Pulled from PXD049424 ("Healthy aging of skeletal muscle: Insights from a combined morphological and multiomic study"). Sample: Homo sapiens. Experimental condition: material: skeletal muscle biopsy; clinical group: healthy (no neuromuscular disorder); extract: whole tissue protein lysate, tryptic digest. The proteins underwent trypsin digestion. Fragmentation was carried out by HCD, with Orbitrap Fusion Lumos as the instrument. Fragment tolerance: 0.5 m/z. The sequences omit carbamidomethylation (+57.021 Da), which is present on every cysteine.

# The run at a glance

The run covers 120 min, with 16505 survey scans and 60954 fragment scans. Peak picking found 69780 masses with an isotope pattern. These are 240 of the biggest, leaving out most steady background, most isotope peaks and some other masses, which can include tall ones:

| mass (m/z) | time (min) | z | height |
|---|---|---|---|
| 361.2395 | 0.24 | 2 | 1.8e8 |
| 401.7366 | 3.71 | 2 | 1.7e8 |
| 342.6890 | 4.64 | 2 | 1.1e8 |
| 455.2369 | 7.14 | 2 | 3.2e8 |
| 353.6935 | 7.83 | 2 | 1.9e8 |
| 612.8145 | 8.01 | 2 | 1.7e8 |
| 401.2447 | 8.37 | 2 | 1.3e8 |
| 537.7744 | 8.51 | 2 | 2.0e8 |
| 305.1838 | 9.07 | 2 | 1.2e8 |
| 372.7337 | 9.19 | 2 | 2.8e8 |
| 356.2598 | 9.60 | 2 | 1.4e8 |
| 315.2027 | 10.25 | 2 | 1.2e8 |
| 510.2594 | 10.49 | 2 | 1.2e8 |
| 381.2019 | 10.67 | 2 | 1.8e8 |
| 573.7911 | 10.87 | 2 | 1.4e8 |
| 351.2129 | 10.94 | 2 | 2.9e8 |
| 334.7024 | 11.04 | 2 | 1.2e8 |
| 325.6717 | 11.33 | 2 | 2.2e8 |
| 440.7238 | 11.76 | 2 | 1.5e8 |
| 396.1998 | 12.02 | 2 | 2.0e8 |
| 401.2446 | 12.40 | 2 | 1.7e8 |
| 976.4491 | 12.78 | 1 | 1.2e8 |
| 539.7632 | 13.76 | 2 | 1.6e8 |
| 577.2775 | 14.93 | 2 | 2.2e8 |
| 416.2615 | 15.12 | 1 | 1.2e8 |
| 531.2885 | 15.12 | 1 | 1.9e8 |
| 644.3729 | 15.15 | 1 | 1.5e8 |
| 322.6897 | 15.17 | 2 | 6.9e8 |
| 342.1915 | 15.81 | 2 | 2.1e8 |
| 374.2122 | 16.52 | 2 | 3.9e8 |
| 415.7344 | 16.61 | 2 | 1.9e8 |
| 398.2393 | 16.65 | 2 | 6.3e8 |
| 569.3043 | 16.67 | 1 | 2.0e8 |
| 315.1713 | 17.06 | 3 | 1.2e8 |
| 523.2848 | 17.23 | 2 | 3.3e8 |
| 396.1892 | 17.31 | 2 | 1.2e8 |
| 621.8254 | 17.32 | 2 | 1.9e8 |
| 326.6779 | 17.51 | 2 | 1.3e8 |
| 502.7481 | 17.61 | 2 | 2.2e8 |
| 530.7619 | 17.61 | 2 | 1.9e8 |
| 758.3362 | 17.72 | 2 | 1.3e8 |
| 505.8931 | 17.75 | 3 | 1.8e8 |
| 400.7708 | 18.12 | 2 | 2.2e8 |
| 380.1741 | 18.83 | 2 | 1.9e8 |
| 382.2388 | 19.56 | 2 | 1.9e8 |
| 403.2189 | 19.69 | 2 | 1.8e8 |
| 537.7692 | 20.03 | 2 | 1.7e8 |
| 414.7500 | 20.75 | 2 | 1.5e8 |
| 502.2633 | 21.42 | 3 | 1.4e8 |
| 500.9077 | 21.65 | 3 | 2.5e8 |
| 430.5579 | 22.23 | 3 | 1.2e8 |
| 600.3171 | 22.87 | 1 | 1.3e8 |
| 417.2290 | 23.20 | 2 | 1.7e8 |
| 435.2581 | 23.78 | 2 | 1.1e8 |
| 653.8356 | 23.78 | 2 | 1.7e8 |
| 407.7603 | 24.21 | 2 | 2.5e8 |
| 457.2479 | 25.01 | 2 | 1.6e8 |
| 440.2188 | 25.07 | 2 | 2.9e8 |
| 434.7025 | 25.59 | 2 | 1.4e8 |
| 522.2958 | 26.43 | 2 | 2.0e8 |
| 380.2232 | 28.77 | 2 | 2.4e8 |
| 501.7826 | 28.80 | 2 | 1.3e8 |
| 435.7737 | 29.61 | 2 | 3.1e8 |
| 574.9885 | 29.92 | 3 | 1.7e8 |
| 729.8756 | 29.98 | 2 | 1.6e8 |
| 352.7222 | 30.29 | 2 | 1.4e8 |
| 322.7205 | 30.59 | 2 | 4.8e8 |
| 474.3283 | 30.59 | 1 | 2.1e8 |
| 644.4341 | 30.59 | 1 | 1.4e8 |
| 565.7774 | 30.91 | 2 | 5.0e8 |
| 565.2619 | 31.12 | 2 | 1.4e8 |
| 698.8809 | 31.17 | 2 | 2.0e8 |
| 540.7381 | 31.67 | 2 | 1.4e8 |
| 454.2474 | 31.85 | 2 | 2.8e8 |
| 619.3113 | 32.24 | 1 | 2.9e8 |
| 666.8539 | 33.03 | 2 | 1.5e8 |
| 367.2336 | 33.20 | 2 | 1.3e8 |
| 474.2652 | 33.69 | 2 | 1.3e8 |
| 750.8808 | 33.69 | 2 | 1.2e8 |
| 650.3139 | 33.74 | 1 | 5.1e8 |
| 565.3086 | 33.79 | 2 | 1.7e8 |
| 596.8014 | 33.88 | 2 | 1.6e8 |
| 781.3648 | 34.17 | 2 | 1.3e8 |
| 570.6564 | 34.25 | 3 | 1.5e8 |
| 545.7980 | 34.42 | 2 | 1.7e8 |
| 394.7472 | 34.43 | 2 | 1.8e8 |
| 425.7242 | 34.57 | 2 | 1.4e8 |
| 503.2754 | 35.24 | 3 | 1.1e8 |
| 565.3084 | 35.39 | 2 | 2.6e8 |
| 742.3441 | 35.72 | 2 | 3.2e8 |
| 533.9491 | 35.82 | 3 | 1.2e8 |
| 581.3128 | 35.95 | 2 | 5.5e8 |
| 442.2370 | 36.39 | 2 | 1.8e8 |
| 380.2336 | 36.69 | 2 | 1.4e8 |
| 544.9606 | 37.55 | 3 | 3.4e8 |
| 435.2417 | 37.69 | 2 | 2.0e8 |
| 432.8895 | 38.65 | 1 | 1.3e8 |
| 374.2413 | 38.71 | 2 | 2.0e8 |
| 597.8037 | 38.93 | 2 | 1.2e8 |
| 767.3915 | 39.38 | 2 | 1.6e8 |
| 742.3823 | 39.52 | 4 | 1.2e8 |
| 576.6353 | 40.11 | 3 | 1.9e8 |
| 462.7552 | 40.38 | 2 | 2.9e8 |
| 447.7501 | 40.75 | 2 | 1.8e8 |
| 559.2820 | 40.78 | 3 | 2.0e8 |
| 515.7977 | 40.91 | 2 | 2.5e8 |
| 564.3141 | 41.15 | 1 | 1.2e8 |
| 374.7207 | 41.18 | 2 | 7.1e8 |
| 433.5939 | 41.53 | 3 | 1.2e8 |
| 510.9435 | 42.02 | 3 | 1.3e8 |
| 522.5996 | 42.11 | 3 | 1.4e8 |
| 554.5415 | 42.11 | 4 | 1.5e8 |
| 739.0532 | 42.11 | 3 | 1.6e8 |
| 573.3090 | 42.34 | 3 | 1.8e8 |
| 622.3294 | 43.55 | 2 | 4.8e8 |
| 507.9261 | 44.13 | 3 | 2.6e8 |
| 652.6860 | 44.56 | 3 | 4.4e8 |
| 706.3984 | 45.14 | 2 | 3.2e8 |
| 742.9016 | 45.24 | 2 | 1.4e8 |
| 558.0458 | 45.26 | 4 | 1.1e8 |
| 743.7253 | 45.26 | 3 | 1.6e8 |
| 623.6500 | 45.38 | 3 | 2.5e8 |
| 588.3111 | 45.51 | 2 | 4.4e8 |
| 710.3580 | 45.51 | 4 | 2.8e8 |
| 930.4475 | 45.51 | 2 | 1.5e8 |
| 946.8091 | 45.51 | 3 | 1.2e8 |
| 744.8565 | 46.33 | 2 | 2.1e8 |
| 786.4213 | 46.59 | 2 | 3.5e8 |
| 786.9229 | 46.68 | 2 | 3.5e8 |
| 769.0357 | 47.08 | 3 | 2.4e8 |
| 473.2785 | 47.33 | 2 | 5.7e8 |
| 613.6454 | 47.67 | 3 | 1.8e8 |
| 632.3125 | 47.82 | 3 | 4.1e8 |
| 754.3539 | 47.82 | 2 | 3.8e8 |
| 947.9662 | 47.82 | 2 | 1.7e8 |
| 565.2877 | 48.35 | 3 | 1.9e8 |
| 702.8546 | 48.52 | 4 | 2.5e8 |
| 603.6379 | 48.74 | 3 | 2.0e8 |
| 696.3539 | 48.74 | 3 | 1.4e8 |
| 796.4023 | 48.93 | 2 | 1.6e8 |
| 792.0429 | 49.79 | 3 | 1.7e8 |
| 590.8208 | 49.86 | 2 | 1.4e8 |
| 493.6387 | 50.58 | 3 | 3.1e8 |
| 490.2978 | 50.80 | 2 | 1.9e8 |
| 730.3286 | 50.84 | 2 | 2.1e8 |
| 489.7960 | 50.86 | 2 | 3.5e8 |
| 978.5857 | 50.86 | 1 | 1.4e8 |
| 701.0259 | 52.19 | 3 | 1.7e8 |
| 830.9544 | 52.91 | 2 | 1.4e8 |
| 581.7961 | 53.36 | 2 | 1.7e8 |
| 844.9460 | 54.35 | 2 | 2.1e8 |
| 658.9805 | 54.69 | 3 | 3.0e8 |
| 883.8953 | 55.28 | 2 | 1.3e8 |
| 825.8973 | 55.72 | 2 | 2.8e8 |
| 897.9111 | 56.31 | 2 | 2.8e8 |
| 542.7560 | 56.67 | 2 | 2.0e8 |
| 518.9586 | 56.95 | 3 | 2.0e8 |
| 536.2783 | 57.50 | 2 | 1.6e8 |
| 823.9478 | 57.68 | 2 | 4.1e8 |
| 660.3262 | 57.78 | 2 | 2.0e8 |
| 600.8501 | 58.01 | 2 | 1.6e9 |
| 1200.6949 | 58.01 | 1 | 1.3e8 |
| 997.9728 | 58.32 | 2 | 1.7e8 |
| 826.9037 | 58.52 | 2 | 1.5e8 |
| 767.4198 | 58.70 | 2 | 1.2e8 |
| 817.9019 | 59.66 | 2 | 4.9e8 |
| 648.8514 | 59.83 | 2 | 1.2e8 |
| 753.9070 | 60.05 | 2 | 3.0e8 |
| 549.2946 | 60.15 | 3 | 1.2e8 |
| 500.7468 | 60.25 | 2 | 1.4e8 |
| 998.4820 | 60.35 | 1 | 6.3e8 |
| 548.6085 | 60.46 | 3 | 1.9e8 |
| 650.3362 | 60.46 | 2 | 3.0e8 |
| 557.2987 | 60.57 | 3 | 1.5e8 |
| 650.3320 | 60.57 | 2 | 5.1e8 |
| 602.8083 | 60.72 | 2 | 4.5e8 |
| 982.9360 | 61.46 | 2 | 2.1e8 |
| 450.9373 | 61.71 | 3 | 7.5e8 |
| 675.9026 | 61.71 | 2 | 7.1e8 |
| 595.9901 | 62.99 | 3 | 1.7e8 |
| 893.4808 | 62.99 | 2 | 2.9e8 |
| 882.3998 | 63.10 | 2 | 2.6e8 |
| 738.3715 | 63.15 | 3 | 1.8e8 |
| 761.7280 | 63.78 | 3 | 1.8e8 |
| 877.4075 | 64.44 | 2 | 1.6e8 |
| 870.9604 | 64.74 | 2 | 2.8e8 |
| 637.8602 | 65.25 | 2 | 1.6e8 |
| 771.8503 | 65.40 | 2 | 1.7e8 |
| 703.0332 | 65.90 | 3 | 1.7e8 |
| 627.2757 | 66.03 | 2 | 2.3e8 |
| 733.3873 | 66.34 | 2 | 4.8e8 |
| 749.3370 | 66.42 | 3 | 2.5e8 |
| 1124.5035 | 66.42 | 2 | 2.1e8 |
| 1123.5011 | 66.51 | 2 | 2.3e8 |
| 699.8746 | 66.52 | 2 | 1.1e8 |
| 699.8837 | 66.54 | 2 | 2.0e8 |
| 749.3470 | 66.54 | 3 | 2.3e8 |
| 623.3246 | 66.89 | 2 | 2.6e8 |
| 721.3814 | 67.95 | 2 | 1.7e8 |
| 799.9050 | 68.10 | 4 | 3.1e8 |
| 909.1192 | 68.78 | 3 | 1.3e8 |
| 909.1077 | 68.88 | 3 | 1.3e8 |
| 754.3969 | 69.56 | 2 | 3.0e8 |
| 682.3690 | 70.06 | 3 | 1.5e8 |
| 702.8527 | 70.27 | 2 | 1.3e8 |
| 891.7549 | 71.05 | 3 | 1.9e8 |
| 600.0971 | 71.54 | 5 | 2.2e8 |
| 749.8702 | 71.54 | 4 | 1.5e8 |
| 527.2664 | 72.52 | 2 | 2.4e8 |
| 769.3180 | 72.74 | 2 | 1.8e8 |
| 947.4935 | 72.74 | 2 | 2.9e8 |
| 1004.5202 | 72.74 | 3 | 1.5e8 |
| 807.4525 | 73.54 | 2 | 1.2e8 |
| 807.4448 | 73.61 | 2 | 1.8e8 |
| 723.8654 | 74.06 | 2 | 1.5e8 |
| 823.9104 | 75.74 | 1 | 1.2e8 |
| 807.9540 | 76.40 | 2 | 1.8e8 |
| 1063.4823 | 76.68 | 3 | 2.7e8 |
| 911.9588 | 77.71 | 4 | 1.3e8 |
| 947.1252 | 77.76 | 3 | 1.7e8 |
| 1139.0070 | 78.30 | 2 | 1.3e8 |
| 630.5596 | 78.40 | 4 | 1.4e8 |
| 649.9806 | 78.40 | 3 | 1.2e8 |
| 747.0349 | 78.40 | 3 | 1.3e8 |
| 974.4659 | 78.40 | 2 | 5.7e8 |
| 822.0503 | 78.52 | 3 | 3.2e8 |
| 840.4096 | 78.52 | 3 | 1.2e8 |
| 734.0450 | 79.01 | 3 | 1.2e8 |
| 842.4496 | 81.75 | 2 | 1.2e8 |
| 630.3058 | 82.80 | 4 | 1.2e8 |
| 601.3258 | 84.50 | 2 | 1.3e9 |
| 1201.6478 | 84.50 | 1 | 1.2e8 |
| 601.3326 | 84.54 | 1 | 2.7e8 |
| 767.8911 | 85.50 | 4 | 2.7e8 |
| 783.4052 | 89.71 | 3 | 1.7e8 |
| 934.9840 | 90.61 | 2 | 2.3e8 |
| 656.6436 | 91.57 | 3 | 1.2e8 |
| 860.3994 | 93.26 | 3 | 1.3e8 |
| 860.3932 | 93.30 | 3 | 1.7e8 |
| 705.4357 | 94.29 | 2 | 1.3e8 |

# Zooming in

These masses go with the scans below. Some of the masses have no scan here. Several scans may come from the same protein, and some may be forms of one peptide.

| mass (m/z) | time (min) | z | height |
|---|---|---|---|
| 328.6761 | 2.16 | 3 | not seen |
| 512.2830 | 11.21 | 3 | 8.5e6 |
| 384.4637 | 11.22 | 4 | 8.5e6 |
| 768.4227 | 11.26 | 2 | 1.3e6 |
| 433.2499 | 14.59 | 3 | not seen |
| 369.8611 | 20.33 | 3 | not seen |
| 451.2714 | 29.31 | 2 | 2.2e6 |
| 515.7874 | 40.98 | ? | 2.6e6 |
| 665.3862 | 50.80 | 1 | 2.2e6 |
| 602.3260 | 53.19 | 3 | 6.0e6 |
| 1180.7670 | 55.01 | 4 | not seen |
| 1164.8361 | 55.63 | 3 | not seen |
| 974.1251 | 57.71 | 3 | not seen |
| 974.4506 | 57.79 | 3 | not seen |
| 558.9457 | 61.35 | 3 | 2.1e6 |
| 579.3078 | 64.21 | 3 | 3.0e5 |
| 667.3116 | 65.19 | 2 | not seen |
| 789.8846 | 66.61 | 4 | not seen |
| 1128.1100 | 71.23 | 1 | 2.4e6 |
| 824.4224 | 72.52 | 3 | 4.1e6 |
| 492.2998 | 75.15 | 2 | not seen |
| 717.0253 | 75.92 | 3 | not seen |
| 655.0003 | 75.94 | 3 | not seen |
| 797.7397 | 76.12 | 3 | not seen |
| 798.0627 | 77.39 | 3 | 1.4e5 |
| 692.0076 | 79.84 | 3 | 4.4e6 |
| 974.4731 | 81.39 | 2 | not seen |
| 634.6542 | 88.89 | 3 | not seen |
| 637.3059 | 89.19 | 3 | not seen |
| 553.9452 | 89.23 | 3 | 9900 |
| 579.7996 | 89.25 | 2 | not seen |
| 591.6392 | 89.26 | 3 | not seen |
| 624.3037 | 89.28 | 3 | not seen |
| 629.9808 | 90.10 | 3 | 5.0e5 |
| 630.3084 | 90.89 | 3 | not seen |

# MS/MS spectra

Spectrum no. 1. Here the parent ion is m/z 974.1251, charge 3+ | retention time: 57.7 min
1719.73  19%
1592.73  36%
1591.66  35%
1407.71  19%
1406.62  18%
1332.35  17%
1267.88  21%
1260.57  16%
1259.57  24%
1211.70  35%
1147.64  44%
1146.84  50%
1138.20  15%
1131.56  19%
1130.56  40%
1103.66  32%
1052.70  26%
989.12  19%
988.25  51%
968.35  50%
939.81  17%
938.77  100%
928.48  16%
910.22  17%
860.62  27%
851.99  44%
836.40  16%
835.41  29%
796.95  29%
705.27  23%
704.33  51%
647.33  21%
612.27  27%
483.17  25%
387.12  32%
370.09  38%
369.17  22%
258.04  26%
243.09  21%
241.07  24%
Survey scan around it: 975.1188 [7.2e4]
Top candidate: QEELESTEVGVQGGAFEGTHMGPFVER
Match probability: 90%
Close rivals: none
From: EH domain-containing protein 2 (EHD2, Q9NZN4)
Annotation: 647.33 y5, 704.33 y6, 835.41 y7, 1130.56 y10, 1259.57 y11, 1406.62 y12, 1591.66 y15, 1719.73 y16, 860.62 y16 2+, 910.22 y17 2+, 938.77 y18 2+, 988.25 y19 2+, 1052.70 y20 2+, 1146.84 y22 2+, 1267.88 y24 2+, 1332.35 y25 2+, 258.04 b2, 387.12 b3, 241.07 b2-NH3, 369.17 b3-H2O, 370.09 b3-NH3, 483.17 b4-NH3, 612.27 b5-NH3, 968.35 precursor-H2O 3+, 705.27 y6 13C, 836.40 y7 13C, 1131.56 y10 13C, 1260.57 y11 13C, 1407.71 y12 13C, 1592.73 y15 13C

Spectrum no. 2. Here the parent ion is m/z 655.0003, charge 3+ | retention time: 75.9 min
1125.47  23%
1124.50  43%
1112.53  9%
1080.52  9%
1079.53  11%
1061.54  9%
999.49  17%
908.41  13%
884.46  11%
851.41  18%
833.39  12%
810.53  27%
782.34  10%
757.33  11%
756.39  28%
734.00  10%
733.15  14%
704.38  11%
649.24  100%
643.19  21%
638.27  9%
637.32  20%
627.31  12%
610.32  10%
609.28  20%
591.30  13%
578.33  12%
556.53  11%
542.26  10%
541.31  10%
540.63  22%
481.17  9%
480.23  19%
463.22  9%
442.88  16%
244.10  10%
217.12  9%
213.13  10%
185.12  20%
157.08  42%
Top candidate: ETLHQLEIDKFEFGEK
Match probability: 99%
Close rivals: none
From: Troponin T, fast skeletal muscle (TNNT3, P45378)
Annotation: 480.23 y4, 756.39 y6, 884.46 y7, 442.88 y7 2+, 999.49 y8, 1112.53 y9, 810.53 y13 2+, 578.33 y14 3+, 851.41 b7, 1079.53 b9, 213.13 b2-H2O, 704.38 b6-H2O, 833.39 b7-H2O, 1061.54 b9-H2O, 463.22 b4-H2O or y4-NH3, 540.63 y13 3+ or b9 2+, 591.30 b5-H2O or y5-H2O, 609.28 y5 or b5, 649.24 precursor-H2O 3+, 757.33 y6 13C, 1080.52 b9 13C

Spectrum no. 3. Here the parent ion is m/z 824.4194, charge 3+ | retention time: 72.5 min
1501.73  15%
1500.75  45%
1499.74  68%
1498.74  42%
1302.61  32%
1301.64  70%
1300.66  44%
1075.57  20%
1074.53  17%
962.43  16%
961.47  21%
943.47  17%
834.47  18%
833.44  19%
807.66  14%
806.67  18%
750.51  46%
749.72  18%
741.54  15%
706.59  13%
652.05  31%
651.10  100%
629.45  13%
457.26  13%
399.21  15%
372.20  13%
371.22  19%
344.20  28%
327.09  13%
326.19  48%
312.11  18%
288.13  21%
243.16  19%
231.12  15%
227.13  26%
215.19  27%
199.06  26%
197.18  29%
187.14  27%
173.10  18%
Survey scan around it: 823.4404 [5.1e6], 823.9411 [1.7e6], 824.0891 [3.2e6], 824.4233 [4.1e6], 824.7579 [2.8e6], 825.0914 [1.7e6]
Top candidate: ITELESVSLPTPEIQ(+0.98)SDFLHSK
Match probability: 80%
Close rivals: none
From: Isoform 4 of Microtubule-associated protein 4 (MAP4, P27816-4), if the peptide is right
Annotation: 371.22 y3, 833.44 y7, 962.43 y8, 1075.57 y9, 1301.64 y11, 651.10 y11 2+, 1499.74 y13, 750.51 y13 2+, 943.47 y17 2+, 629.45 y17 3+, 215.19 b2, 344.20 b3, 457.26 b4, 741.54 y13-H2O 2+, 197.18 b2-H2O, 326.19 b3-H2O, 187.14 a2, 1302.61 y11 13C, 1500.75 y13 13C

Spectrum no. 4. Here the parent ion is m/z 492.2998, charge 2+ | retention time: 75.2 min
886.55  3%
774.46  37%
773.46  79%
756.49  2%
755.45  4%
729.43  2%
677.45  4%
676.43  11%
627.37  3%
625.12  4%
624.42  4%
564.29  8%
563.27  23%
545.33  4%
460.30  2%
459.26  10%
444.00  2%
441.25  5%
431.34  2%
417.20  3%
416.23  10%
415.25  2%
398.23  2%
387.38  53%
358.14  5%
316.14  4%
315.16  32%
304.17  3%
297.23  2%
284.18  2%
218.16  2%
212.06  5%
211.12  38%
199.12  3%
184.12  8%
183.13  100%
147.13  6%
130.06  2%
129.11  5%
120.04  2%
Top candidate: PLPIFTPAK
Match probability: 99%
Close rivals: none
From: Telethonin (TCAP, O15273)
Annotation: 147.13 y1, 218.16 y2, 315.16 y3, 416.23 y4, 563.27 y5, 676.43 y6, 773.46 y7, 387.38 y7 2+, 886.55 y8, 211.12 b2, 129.11 y1-H2O, 297.23 y3-H2O, 398.23 y4-H2O, 545.33 y5-H2O, 755.45 y7-H2O, 183.13 a2, 120.04 imm. F, 417.20 y4 13C, 564.29 y5 13C, 677.45 y6 13C, 774.46 y7 13C

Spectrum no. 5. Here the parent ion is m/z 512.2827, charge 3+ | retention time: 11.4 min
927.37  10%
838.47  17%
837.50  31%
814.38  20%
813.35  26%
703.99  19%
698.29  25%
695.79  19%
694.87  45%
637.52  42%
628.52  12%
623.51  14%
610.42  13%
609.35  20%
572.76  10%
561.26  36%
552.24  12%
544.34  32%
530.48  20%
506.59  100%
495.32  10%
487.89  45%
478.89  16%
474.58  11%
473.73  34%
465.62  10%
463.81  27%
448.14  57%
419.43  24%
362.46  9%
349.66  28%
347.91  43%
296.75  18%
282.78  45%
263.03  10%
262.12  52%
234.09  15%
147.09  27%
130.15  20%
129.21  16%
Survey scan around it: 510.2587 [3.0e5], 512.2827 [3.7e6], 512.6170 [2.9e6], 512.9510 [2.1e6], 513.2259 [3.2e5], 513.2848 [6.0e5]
Top candidate: RKPLNIDHLGEDK
Match probability: 99%
Close rivals: none
From: Troponin T, fast skeletal muscle (TNNT3, P45378)
Annotation: 147.09 y1, 262.12 y2, 448.14 y4, 561.26 y5, 698.29 y6, 349.66 y6 2+, 813.35 y7, 347.91 y9 3+, 495.32 b4, 609.35 b5, 837.50 b7, 419.43 b7 2+, 487.89 b8 2+, 544.34 b9 2+, 572.76 b10 2+, 637.52 b11 2+, 694.87 b12 2+, 130.15 y1-NH3, 478.89 b8-H2O 2+, 628.52 b11-H2O 2+, 463.81 y8 2+ or b12 3+, 506.59 precursor-H2O 3+, 838.47 b7 13C

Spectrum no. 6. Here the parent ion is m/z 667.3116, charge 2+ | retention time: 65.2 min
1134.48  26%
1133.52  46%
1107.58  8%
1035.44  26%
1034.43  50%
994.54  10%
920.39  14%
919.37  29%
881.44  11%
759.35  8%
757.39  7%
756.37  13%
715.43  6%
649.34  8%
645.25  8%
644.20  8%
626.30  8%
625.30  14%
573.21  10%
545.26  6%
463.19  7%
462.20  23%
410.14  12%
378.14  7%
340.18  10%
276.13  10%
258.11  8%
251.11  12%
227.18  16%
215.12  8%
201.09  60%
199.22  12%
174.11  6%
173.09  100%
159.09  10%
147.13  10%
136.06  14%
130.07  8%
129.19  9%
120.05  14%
Top candidate: SLVDYMYWEK
Match probability: 99%
Close rivals: none
From: Leiomodin-3 (LMOD3, Q0VAK6)
Annotation: 147.13 y1, 276.13 y2, 462.20 y3, 625.30 y4, 756.37 y5, 919.37 y6, 1034.43 y7, 1133.52 y8, 201.09 b2, 129.19 y1-H2O, 258.11 y2-H2O, 173.09 a2, 136.06 imm. Y, 159.09 imm. W, 463.19 y3 13C, 757.39 y5 13C, 920.39 y6 13C, 1035.44 y7 13C, 1134.48 y8 13C

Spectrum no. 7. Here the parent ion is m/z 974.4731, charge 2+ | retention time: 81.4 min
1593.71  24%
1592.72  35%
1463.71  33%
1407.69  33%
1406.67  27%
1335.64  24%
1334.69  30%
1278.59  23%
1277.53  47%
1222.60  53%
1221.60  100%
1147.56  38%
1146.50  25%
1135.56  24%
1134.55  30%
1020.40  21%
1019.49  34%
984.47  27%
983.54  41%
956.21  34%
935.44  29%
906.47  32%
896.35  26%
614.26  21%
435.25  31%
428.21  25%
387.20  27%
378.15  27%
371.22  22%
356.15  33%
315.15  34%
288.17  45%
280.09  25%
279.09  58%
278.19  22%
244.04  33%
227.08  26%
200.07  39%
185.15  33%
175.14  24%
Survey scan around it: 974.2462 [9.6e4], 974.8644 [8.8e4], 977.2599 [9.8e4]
Top candidate: IAQDLEMYGIN(+0.98)YFEIK
Match probability: 65%
Close rivals: IAQDLEMYGINYFEIK selected as M+1 [5%]; NLQEEISDLTEQLGSSGK [5%]
From: Ezrin (EZR, P15311), if the peptide is right
Annotation for the first candidate: 984.47 y8, 1147.56 y9, 1278.59 y10, 1407.69 y11, 185.15 b2, 428.21 b4, 1134.55 b10, 371.22 y3-H2O, 1135.56 b10 13C

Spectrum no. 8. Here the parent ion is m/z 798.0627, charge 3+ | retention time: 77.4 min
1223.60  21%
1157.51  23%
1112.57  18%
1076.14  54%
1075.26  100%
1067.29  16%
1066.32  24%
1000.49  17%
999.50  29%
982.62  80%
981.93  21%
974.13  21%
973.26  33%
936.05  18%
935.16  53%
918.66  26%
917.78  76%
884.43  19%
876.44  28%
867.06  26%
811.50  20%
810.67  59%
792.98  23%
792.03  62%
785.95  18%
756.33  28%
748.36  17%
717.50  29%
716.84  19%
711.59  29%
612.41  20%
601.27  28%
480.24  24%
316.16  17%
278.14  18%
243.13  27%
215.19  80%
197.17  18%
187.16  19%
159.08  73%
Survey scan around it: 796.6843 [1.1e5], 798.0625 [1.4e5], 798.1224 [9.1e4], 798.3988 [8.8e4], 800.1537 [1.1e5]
Against scan 2, this peptide measures about 429.19 Da heavier. Recurring here: scan 2's y4, y6, y7, y8 and y9.
Top candidate: ELWETLHQ(+0.98)LEIDKFEFGEK
Match probability: 60%
Close rivals: ELWETLHQLEIDKFEFGEK selected as M+1 [25%]
From: Troponin T, fast skeletal muscle (TNNT3, P45378)
Annotation for the first candidate: 480.24 y4, 756.33 y6, 884.43 y7, 999.50 y8, 1112.57 y9, 917.78 y15 2+, 982.62 y16 2+, 1075.26 y17 2+, 717.50 y17 3+, 243.13 b2, 316.16 y3-NH3, 1223.60 y10-H2O, 215.19 a2, 612.41 y15 3+ or y10-H2O 2+, 792.03 precursor-H2O 3+, 159.08 imm. W, 1000.49 y8 13C

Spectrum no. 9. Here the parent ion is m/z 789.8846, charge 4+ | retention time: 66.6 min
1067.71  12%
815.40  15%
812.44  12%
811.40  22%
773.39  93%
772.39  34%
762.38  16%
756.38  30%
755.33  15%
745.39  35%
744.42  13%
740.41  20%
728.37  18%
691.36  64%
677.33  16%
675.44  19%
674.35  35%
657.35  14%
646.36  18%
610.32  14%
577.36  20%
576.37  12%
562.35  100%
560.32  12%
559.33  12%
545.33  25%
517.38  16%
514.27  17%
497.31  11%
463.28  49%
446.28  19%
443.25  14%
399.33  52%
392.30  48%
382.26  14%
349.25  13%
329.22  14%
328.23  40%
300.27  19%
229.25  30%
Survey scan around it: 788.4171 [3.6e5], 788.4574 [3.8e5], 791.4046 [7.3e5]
Top candidate: unidentified

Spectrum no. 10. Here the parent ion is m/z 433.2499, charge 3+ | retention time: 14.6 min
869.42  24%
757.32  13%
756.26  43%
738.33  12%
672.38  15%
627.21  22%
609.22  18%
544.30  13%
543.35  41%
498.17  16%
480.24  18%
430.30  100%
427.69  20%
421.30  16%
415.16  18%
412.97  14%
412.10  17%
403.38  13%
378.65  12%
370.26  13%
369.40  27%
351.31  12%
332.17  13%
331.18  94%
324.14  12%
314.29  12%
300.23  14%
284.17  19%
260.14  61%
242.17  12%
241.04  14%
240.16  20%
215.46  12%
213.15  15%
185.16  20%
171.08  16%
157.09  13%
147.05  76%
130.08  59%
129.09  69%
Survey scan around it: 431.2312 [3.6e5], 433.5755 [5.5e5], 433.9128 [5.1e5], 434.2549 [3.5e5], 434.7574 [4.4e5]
Top candidate: KKE(-18.01)EEELVALK
Match probability: 45%
Close rivals: KKEE(-18.01)EELVALK [20%]; KKEEE(-18.01)ELVALK [20%]
From: Troponin T, fast skeletal muscle (TNNT3, P45378) (or a close relative)
Annotation for the first candidate: 147.05 y1, 260.14 y2, 331.18 y3, 430.30 y4, 543.35 y5, 672.38 y6, 240.16 b2-NH3, 480.24 b4-NH3, 738.33 b6-NH3, 129.09 y1-H2O or b2 2+, 544.30 y5 13C

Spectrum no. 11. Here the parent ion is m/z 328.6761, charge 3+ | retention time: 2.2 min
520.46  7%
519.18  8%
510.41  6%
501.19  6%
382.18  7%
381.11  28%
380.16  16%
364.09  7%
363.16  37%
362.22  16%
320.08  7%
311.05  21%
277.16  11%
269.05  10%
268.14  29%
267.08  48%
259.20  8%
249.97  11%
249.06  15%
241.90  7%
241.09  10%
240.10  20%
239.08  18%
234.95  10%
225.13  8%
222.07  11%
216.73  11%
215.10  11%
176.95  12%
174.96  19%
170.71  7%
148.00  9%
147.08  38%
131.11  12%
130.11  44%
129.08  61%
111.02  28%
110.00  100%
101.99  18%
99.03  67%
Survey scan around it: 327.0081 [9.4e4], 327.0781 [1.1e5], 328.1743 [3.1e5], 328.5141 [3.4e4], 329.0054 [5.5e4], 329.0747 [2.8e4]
Top candidate: no reliable match

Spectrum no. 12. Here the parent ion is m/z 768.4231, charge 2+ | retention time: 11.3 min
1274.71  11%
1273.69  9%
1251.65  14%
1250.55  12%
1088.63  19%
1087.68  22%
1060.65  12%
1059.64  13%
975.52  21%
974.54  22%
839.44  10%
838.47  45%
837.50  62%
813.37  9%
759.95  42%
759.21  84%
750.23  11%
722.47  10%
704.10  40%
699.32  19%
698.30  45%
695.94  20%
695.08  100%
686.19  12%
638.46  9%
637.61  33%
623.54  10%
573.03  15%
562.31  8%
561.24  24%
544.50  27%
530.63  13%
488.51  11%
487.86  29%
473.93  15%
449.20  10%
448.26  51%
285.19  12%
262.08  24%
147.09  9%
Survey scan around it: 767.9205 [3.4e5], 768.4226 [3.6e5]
Top candidate: RKPLNIDHLGEDK selected as M+1
Match probability: 99%
Close rivals: none
From: Troponin T, fast skeletal muscle (TNNT3, P45378)
Annotation: 147.09 y1, 262.08 y2, 448.26 y4, 561.24 y5, 698.30 y6, 813.37 y7, 1250.55 y11, 285.19 b2, 722.47 b6, 837.50 b7, 974.54 b8, 487.86 b8 2+, 1087.68 b9, 544.50 b9 2+, 573.03 b10 2+, 1273.69 b11, 637.61 b11 2+, 695.08 b12 2+, 1059.64 a9, 759.21 precursor-H2O 2+, 449.20 y4 13C, 562.31 y5 13C, 699.32 y6 13C, 1088.63 b9 13C

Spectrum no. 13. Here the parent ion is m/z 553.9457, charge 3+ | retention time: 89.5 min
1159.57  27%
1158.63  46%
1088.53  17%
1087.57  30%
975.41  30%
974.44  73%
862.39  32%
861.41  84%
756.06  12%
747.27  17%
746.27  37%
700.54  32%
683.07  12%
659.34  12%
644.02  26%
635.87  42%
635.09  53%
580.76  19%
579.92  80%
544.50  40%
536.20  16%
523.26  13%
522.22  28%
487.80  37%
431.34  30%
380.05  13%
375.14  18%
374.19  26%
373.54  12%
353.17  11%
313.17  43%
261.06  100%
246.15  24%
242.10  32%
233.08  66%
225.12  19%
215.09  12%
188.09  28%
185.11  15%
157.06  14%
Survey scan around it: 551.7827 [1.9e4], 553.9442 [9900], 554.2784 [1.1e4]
Top candidate: MELQALIDSHFEAR
Match probability: 99%
Close rivals: none
From: Troponin T, fast skeletal muscle (TNNT3, P45378)
Annotation: 246.15 y2, 522.22 y4, 659.34 y5, 746.27 y6, 861.41 y7, 431.34 y7 2+, 974.44 y8, 487.80 y8 2+, 1087.57 y9, 544.50 y9 2+, 1158.63 y10, 579.92 y10 2+, 644.02 y11 2+, 700.54 y12 2+, 261.06 b2, 374.19 b3, 157.06 y1-H2O, 756.06 y13-H2O 2+, 233.08 a2, 188.09 y3 2+ or b3 2+, 747.27 y6 13C, 862.39 y7 13C, 975.41 y8 13C, 1088.53 y9 13C, 1159.57 y10 13C

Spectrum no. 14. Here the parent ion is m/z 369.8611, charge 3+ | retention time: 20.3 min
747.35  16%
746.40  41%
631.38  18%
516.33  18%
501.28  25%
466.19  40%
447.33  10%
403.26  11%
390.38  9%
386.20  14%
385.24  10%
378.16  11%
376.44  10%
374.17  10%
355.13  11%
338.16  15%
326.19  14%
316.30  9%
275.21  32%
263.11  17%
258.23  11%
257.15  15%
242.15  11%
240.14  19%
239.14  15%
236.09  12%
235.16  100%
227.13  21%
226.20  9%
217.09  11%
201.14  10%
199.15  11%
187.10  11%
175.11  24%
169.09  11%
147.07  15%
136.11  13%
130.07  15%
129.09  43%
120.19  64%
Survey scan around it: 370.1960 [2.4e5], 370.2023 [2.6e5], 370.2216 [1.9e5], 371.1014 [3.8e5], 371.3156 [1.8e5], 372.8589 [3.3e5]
Top candidate: VDFDDIQKK
Match probability: 99%
Close rivals: none
From: Troponin T, fast skeletal muscle (TNNT3, P45378)
Annotation: 147.07 y1, 275.21 y2, 403.26 y3, 516.33 y4, 631.38 y5, 316.30 y5 2+, 746.40 y6, 374.17 y6 2+, 447.33 y7 2+, 239.14 b4 2+, 129.09 y1-H2O, 257.15 y2-H2O, 385.24 y3-H2O, 386.20 y3-NH3, 187.10 a2, 120.19 imm. F, 747.35 y6 13C

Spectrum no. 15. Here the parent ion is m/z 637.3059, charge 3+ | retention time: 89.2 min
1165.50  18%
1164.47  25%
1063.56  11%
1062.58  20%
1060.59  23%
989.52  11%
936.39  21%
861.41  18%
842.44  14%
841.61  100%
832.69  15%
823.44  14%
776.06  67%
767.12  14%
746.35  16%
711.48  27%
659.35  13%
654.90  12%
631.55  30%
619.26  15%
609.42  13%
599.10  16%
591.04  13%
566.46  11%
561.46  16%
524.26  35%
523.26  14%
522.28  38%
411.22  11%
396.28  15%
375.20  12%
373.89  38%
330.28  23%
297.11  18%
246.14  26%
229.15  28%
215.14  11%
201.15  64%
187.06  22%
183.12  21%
Top candidate: not identified

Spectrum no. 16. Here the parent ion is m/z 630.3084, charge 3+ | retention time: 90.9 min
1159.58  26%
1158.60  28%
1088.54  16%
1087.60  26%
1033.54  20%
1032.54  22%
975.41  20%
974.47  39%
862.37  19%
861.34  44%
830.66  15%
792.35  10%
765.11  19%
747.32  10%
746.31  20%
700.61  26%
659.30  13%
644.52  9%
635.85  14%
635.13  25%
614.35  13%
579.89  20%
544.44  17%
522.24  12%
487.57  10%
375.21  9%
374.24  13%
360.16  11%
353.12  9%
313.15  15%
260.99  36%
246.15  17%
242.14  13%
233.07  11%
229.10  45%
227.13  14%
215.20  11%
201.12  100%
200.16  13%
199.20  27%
Against scan 13, this peptide measures about 229.09 Da heavier. The peaks in common include scan 13's y5, y6, y7, y8, y9, y9 2+, y10 and y10 2+.
Top candidate: DLMELQ(+0.98)ALIDSHFEAR
Match probability: 90%
Close rivals: none
From: Troponin T, fast skeletal muscle (TNNT3, P45378)
Annotation: 246.15 y2, 375.21 y3, 522.24 y4, 659.30 y5, 746.31 y6, 861.34 y7, 974.47 y8, 1087.60 y9, 544.44 y9 2+, 1158.60 y10, 579.89 y10 2+, 644.52 y11 2+, 229.10 b2, 360.16 b3, 201.12 a2, 747.32 y6 13C, 862.37 y7 13C, 975.41 y8 13C, 1088.54 y9 13C

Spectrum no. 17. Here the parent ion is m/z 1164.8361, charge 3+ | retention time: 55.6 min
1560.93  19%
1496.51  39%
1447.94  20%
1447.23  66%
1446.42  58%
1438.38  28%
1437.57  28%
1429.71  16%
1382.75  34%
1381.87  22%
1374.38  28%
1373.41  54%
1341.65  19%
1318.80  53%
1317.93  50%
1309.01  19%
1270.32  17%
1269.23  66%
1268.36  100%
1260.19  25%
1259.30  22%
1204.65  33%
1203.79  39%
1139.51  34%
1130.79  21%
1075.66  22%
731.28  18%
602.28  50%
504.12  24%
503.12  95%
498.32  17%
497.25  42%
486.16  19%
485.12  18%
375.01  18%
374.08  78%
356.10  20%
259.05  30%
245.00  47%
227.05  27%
Top candidate: (+42.01)-SDEEVEQVEEQYEEEEEAQEEEEKPRPK
Match probability: 90%
Close rivals: none
From: a variant or close relative of Troponin T, fast skeletal muscle (TNNT3, P45378)
Annotation: 497.25 y4, 1203.79 y19 2+, 1268.36 y20 2+, 1317.93 y21 2+, 1381.87 y22 2+, 1446.42 y23 2+, 245.00 b2, 374.08 b3, 503.12 b4, 602.28 b5, 731.28 b6, 356.10 b3-H2O, 485.12 b4-H2O, 227.05 b2-H2O or y2-NH3, 1309.01 y21-NH3 2+ or y21-H2O 2+, 1437.57 y23-NH3 2+ or y23-H2O 2+, 375.01 b3 13C, 498.32 y4 13C, 504.12 b4 13C

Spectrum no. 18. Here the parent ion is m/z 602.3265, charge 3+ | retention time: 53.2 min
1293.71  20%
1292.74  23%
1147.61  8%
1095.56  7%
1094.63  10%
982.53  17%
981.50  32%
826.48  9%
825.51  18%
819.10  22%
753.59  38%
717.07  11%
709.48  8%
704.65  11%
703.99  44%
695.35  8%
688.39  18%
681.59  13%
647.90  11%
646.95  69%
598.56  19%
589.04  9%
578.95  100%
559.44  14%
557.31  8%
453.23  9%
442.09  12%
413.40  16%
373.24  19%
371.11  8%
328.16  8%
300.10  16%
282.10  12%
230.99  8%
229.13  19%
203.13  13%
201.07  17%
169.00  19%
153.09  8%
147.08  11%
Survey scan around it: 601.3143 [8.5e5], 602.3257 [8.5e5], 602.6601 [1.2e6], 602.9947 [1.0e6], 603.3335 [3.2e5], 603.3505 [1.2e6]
Top candidate: APMVNPTLGVHEADLLK
Match probability: 99%
Close rivals: none
From: NAD(P) transhydrogenase, mitochondrial (NNT, Q13423)
Annotation: 147.08 y1, 373.24 y3, 688.39 y6, 825.51 y7, 981.50 y9, 328.16 y9 3+, 1094.63 y10, 598.56 y11 2+, 1292.74 y12, 646.95 y12 2+, 703.99 y13 2+, 753.59 y14 2+, 819.10 y15 2+, 578.95 y16 3+, 169.00 b2, 300.10 b3, 717.07 b14 2+, 282.10 b3-H2O, 559.44 b11 2+ or y5, 826.48 y7 13C, 982.53 y9 13C, 1095.56 y10 13C, 1293.71 y12 13C

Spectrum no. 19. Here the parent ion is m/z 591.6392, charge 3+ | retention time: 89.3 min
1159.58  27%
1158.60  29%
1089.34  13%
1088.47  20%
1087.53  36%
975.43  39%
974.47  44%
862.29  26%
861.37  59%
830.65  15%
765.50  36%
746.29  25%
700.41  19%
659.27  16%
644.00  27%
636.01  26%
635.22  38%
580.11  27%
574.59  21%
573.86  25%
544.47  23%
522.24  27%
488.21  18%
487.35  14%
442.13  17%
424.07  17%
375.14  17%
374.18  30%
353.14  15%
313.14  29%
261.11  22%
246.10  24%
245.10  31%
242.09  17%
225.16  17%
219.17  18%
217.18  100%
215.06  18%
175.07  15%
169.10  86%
Relative to scan 13, this peptide measures about 113.08 Da heavier. The peaks in common include scan 13's y7, y8, y8 2+, y9, y9 2+, y10, y10 2+ and y11 2+. Moved by the same mass: scan 13's b2 to 374.18 (b3 here), b3 to 487.35 (b4 here).
Top candidate: LMELQALIDSHFEAR
Match probability: 99%
Close rivals: none
From: Troponin T, fast skeletal muscle (TNNT3, P45378)
Annotation: 175.07 y1, 246.10 y2, 375.14 y3, 522.24 y4, 659.27 y5, 746.29 y6, 861.37 y7, 974.47 y8, 488.21 y8 2+, 1087.53 y9, 544.47 y9 2+, 1158.60 y10, 580.11 y10 2+, 644.00 y11 2+, 830.65 y14 2+, 245.10 b2, 374.18 b3, 487.35 b4, 217.18 a2, 862.29 y7 13C, 1088.47 y9 13C, 1159.58 y10 13C

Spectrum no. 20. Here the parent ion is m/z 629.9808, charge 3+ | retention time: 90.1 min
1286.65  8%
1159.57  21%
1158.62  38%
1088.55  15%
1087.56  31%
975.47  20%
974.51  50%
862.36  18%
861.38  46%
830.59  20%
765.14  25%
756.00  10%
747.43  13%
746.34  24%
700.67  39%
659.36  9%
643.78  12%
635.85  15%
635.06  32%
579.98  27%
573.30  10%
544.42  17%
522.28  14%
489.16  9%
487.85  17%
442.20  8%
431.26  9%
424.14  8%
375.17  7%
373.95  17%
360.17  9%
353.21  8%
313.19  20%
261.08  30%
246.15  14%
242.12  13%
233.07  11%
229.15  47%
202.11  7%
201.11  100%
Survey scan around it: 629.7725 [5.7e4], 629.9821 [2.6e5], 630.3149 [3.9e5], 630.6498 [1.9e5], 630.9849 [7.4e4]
Compared with scan 16, the neutral mass is about 0.98 Da lighter. Recurring here: scan 16's y5, y6, y7, y8, y9, y9 2+, y10 and y10 2+.
Top candidate: DLMELQALIDSHFEAR
Match probability: 99%
Close rivals: none
From: Troponin T, fast skeletal muscle (TNNT3, P45378)
Annotation: 246.15 y2, 522.28 y4, 659.36 y5, 746.34 y6, 373.95 y6 2+, 861.38 y7, 431.26 y7 2+, 974.51 y8, 487.85 y8 2+, 1087.56 y9, 544.42 y9 2+, 1158.62 y10, 579.98 y10 2+, 1286.65 y11, 643.78 y11 2+, 700.67 y12 2+, 765.14 y13 2+, 830.59 y14 2+, 229.15 b2, 360.17 b3, 489.16 b4, 635.06 y11-H2O 2+, 756.00 y13-H2O 2+, 201.11 a2, 747.43 y6 13C, 862.36 y7 13C, 975.47 y8 13C, 1088.55 y9 13C, 1159.57 y10 13C

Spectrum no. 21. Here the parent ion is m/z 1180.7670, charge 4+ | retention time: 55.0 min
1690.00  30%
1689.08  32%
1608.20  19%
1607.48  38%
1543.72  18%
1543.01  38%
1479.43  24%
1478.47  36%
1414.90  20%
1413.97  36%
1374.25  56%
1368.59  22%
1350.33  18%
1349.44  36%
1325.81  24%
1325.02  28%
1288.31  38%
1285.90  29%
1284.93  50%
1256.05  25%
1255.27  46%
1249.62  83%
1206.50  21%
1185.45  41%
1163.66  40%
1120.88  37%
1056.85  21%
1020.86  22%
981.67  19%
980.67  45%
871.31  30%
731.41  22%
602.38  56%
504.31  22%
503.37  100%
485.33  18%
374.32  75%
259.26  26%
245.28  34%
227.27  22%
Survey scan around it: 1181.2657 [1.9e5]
Top candidate: (+42.01)-SDEEVEQVEEQYEEEEEAQEEAAEVHEEVHEPEEKPRPK
Match probability: 99%
Close rivals: none
From: a variant or close relative of Troponin T, fast skeletal muscle (TNNT3, P45378)
Annotation: 980.67 y8, 871.31 y14 2+, 1020.86 y17 2+, 1120.88 y19 2+, 1185.45 y20 2+, 1284.93 y22 2+, 1349.44 y23 2+, 1413.97 y24 2+, 1478.47 y25 2+, 1543.01 y26 2+, 1607.48 y27 2+, 1689.08 y28 2+, 1255.27 y31 3+, 1288.31 y32 3+, 245.28 b2, 374.32 b3, 503.37 b4, 602.38 b5, 731.41 b6, 485.33 b4-H2O, 227.27 b2-H2O or y2-NH3, 504.31 b4 13C, 981.67 y8 13C

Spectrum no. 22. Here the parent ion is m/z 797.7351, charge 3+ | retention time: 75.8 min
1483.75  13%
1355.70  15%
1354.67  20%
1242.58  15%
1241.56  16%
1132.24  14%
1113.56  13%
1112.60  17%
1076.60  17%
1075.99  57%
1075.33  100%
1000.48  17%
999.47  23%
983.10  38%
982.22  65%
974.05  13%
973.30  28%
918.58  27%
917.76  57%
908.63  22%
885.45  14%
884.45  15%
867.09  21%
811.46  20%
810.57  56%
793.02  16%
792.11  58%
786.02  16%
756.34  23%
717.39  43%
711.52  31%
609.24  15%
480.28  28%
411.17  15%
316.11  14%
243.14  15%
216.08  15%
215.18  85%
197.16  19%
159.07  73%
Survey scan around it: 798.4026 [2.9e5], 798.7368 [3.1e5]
Against scan 2, the neutral mass is about 428.20 Da heavier. Shared peaks include that scan's y4, y6, y7, y8, y9 and y13 2+.
Top candidate: ELWETLHQLEIDKFEFGEK
Match probability: 99%
Close rivals: none
From: Troponin T, fast skeletal muscle (TNNT3, P45378)
Annotation: 480.28 y4, 609.24 y5, 756.34 y6, 884.45 y7, 999.47 y8, 1112.60 y9, 1241.56 y10, 1354.67 y11, 810.57 y13 2+, 867.09 y14 2+, 917.76 y15 2+, 982.22 y16 2+, 1075.33 y17 2+, 717.39 y17 3+, 243.14 b2, 316.11 y3-NH3, 908.63 y15-H2O 2+, 411.17 b3-H2O, 215.18 a2, 792.11 precursor-H2O 3+, 159.07 imm. W, 1000.48 y8 13C, 1113.56 y9 13C, 1242.58 y10 13C, 1355.70 y11 13C

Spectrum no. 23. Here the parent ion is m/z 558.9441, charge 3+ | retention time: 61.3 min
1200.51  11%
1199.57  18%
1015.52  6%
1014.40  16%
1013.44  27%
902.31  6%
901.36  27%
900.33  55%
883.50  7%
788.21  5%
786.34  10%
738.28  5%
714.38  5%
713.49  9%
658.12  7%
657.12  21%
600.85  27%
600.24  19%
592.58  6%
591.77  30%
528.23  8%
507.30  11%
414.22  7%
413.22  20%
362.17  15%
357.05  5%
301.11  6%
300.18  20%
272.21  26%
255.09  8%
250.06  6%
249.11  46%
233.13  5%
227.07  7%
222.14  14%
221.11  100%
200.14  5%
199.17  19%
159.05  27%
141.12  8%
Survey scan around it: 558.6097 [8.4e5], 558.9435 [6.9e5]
Top candidate: TFLIWINEEDHTR selected as M+1
Match probability: 70%
Close rivals: TFLIWIN(+0.98)EEDHTR [10%]
From: Creatine kinase S-type, mitochondrial (CKMT2, P17540), if the peptide is right
Annotation for the first candidate: 413.22 y3, 528.23 y4, 786.34 y6, 900.33 y7, 1013.44 y8, 507.30 y8 2+, 1199.57 y9, 600.24 y9 2+, 713.49 y11 2+, 249.11 b2, 362.17 b3, 221.11 a2, 657.12 y10 2+ or y5, 159.05 imm. W, 414.22 y3 13C, 901.36 y7 13C, 1014.40 y8 13C, 1200.51 y9 13C

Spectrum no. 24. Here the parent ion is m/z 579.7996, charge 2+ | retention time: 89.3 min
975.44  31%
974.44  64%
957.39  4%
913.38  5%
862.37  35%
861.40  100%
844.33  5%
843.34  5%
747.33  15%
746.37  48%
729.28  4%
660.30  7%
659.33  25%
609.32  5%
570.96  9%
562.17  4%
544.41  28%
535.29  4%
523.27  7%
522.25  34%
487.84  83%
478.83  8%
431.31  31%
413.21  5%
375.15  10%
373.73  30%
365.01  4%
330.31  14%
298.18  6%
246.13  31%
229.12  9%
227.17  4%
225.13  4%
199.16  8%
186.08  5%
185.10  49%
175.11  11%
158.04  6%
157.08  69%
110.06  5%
Compared with scan 13, this peptide measures about 501.23 Da lighter. The peaks in common include scan 13's y4, y5, y6, y7, y7 2+, y8, y8 2+ and y9 2+.
Top candidate: ALIDSHFEAR
Match probability: 99%
Close rivals: none
From: Troponin T, fast skeletal muscle (TNNT3, P45378)
Annotation: 175.11 y1, 246.13 y2, 375.15 y3, 522.25 y4, 659.33 y5, 330.31 y5 2+, 746.37 y6, 373.73 y6 2+, 861.40 y7, 431.31 y7 2+, 974.44 y8, 487.84 y8 2+, 544.41 y9 2+, 185.10 b2, 298.18 b3, 413.21 b4, 913.38 b8, 229.12 y2-NH3, 729.28 y6-NH3, 843.34 y7-H2O, 957.39 y8-NH3, 478.83 y8-H2O 2+, 535.29 y9-H2O 2+, 157.08 a2, 609.32 a6, 570.96 precursor-H2O 2+, 110.06 imm. H, 523.27 y4 13C, 660.30 y5 13C, 747.33 y6 13C, 862.37 y7 13C, 975.44 y8 13C

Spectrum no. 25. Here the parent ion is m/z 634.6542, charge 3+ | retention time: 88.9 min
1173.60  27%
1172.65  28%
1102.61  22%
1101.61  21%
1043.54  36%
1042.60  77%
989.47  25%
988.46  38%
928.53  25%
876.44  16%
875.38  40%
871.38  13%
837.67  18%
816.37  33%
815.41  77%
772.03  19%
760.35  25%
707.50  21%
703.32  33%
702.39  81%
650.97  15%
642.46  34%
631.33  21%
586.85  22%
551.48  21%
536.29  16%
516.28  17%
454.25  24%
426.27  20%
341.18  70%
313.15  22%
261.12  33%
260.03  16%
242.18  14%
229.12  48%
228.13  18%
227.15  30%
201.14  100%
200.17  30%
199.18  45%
Against scan 20, the neutral mass is about 14.02 Da heavier. The peaks in common include scan 20's b2. Moved by the same mass: that scan's y2 to 260.03, y4 to 536.29, y6 to 760.35, y7 to 875.38, y8 to 988.46.
Top candidate: DLMELQALIDSHFEAR(+14.02)
Match probability: 55%
Close rivals: DLMELQALIDSHFE(+14.02)AR [30%]
From: Troponin T, fast skeletal muscle (TNNT3, P45378)
Annotation for the first candidate: 260.03 y2, 536.29 y4, 760.35 y6, 875.38 y7, 988.46 y8, 1101.61 y9, 551.48 y9 2+, 1172.65 y10, 586.85 y10 2+, 650.97 y11 2+, 707.50 y12 2+, 772.03 y13 2+, 837.67 y14 2+, 229.12 b2, 242.18 y2-H2O, 201.14 a2, 876.44 y7 13C, 989.47 y8 13C

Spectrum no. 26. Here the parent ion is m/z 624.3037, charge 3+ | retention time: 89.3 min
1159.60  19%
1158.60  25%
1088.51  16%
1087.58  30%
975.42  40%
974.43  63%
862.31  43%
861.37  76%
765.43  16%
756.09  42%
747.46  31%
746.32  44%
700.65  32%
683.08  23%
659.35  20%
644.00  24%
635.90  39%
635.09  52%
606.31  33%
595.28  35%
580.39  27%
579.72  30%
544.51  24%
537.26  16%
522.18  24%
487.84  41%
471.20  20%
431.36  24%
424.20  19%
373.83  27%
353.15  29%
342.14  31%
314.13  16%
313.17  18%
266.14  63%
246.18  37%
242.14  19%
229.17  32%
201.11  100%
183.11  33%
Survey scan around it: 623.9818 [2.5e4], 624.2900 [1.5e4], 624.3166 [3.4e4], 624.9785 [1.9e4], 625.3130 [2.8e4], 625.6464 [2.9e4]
Top candidate: no reliable match

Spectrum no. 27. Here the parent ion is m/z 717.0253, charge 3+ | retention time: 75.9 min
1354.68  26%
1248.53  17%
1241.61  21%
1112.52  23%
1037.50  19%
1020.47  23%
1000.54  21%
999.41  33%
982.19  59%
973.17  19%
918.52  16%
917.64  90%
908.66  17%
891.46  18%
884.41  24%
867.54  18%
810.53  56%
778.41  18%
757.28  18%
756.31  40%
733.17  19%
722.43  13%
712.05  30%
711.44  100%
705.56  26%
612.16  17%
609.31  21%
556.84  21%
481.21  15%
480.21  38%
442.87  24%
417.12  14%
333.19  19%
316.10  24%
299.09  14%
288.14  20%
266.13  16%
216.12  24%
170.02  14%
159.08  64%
Relative to scan 2, the neutral mass is about 186.08 Da heavier. The peaks in common include scan 2's y4, y6, y7, y7 2+, y8, y9 and y13 2+. Moved by the same mass: scan 2's b7 to 1037.50 (b8 here).
Top candidate: WETLHQLEIDKFEFGEK
Match probability: 99%
Close rivals: none
From: Troponin T, fast skeletal muscle (TNNT3, P45378)
Annotation: 333.19 y3, 480.21 y4, 609.31 y5, 756.31 y6, 884.41 y7, 442.87 y7 2+, 999.41 y8, 1112.52 y9, 556.84 y9 2+, 1241.61 y10, 1354.68 y11, 810.53 y13 2+, 917.64 y15 2+, 982.19 y16 2+, 316.10 b2, 417.12 b3, 1037.50 b8, 973.17 y16-H2O 2+, 299.09 b2-NH3, 778.41 b6-NH3, 891.46 b7-NH3, 1020.47 b8-NH3, 1248.53 b10-NH3, 288.14 a2, 612.16 y15 3+ or y10-H2O 2+, 159.08 imm. W, 481.21 y4 13C, 757.28 y6 13C, 1000.54 y8 13C

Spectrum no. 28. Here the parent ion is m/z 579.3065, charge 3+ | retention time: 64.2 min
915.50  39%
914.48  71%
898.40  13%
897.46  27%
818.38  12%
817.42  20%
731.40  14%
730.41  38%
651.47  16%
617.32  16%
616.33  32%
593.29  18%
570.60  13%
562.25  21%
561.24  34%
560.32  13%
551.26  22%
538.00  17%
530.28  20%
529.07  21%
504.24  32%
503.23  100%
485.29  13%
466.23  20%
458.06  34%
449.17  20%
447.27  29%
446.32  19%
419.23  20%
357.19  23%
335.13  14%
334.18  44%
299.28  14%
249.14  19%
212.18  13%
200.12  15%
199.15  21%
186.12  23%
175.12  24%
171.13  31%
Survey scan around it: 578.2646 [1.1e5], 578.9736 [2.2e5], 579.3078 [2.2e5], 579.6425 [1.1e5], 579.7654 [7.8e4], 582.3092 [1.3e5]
Top candidate: LGYILTCPSN(+0.98)LGTGLR
Match probability: 90%
Close rivals: none
From: Creatine kinase S-type, mitochondrial (CKMT2, P17540) (or a close relative)
Annotation: 175.12 y1, 446.32 y4, 616.33 y6, 731.40 y7, 458.06 y9 2+, 171.13 b2, 334.18 b3, 447.27 b4, 560.32 b5, 561.24 b10 2+, 485.29 y5-H2O, 897.46 y9-H2O, 419.23 a4, 503.23 y5 or b9 2+, 898.40 y9-H2O 13C

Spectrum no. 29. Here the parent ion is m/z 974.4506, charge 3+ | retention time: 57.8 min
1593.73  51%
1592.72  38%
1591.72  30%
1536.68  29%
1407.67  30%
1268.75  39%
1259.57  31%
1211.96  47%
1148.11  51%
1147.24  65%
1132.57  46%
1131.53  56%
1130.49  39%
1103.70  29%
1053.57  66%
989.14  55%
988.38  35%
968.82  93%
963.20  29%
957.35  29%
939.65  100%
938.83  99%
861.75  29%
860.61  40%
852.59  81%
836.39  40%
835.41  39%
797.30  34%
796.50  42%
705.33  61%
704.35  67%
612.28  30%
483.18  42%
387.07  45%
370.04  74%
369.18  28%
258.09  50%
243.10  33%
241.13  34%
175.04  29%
Relative to scan 1, this peptide measures about 0.98 Da heavier. Recurring here: that scan's y6, y7, y10, y11, y15, y18 2+, y19 2+ and y22 2+.
Top candidate: QEELESTEVGVQ(+0.98)GGAFEGTHMGPFVER
Match probability: 90%
Close rivals: none
From: EH domain-containing protein 2 (EHD2, Q9NZN4)
Annotation: 175.04 y1, 704.35 y6, 835.41 y7, 1130.49 y10, 1259.57 y11, 1591.72 y15, 796.50 y15 2+, 938.83 y18 2+, 988.38 y19 2+, 1103.70 y21 2+, 1147.24 y22 2+, 1211.96 y23 2+, 258.09 b2, 387.07 b3, 369.18 b3-H2O, 483.18 b4-NH3, 612.28 b5-NH3, 968.82 precursor-H2O 3+

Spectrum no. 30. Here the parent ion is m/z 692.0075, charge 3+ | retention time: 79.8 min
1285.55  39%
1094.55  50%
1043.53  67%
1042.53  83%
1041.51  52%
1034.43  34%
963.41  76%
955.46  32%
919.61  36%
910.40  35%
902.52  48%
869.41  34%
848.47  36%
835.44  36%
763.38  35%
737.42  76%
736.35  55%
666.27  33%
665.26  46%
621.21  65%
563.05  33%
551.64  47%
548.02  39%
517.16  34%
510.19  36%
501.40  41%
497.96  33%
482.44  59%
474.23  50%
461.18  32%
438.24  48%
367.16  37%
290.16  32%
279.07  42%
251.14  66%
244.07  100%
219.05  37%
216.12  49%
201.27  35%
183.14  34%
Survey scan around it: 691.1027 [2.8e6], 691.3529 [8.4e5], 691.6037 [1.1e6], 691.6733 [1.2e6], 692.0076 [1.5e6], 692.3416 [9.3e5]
Top candidate: VTIAQGYDALSSMAN(+0.98)IAGYK
Match probability: 90%
Close rivals: none
From: NAD(P) transhydrogenase, mitochondrial (NNT, Q13423)
Annotation: 367.16 y3, 438.24 y4, 737.42 y7, 955.46 y9, 1042.53 y10, 201.27 b2, 848.47 b8, 919.61 b9, 517.16 b10 2+, 183.14 b2-H2O, 1043.53 y10 13C

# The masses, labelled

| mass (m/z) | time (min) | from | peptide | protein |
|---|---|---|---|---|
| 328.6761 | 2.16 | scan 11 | no label | - |
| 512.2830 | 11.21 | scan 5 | RKPLNIDHLGEDK | TNNT3 |
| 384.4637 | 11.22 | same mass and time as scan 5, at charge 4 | RKPLNIDHLGEDK | TNNT3 |
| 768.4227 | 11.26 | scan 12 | RKPLNIDHLGEDK selected as M+1 | TNNT3 |
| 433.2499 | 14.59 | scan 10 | KKE(-18.01)EEELVALK (site uncertain) | TNNT3 (or a close relative) |
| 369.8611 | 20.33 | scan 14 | VDFDDIQKK | TNNT3 |
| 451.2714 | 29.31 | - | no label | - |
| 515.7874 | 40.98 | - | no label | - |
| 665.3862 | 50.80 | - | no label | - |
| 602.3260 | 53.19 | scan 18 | APMVNPTLGVHEADLLK | NNT |
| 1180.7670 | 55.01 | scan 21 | (+42.01)-SDEEVEQVEEQYEEEEEAQEEAAEVHEEVHEPEEKPRPK | a variant or close relative of TNNT3 |
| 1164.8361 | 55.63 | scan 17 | (+42.01)-SDEEVEQVEEQYEEEEEAQEEEEKPRPK | a variant or close relative of TNNT3 |
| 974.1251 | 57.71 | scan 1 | QEELESTEVGVQGGAFEGTHMGPFVER | EHD2 |
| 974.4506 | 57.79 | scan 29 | QEELESTEVGVQ(+0.98)GGAFEGTHMGPFVER | EHD2 |
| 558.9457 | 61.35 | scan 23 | TFLIWINEEDHTR selected as M+1 (uncertain) | CKMT2, if the peptide is right |
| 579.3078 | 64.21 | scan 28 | LGYILTCPSN(+0.98)LGTGLR | CKMT2 (or a close relative) |
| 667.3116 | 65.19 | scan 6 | SLVDYMYWEK | LMOD3 |
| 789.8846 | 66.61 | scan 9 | no label | - |
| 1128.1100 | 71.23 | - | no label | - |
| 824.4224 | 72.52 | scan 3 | ITELESVSLPTPEIQ(+0.98)SDFLHSK (uncertain) | MAP4, if the peptide is right |
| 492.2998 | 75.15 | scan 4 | PLPIFTPAK | TCAP |
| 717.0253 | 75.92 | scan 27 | WETLHQLEIDKFEFGEK | TNNT3 |
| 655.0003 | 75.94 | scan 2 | ETLHQLEIDKFEFGEK | TNNT3 |
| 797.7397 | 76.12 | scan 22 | ELWETLHQLEIDKFEFGEK | TNNT3 |
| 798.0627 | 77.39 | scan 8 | ELWETLHQ(+0.98)LEIDKFEFGEK (uncertain) | TNNT3 |
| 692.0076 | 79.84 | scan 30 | VTIAQGYDALSSMAN(+0.98)IAGYK | NNT |
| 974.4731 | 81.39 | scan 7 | IAQDLEMYGIN(+0.98)YFEIK (uncertain) | EZR, if the peptide is right |
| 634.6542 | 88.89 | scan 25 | DLMELQALIDSHFEAR(+14.02) (site uncertain) | TNNT3 |
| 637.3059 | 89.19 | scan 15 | no label | - |
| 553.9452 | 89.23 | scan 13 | MELQALIDSHFEAR | TNNT3 |
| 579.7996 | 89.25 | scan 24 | ALIDSHFEAR | TNNT3 |
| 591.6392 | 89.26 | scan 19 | LMELQALIDSHFEAR | TNNT3 |
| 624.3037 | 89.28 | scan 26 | no label | - |
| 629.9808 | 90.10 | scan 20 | DLMELQALIDSHFEAR | TNNT3 |
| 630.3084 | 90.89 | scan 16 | DLMELQ(+0.98)ALIDSHFEAR | TNNT3 |

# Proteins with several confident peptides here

- Scans 2, 5, 8, 10, 12, 13, 14, 16, 17, 19, 20, 21, 22, 24, 25 and 27: 12 peptides of Troponin T, fast skeletal muscle (TNNT3, P45378) or of its close relatives.
- Scans 18 and 30: 2 peptides of NAD(P) transhydrogenase, mitochondrial (NNT, Q13423). These scans cover residues 130-146 and 183-202 of its 1086 residues.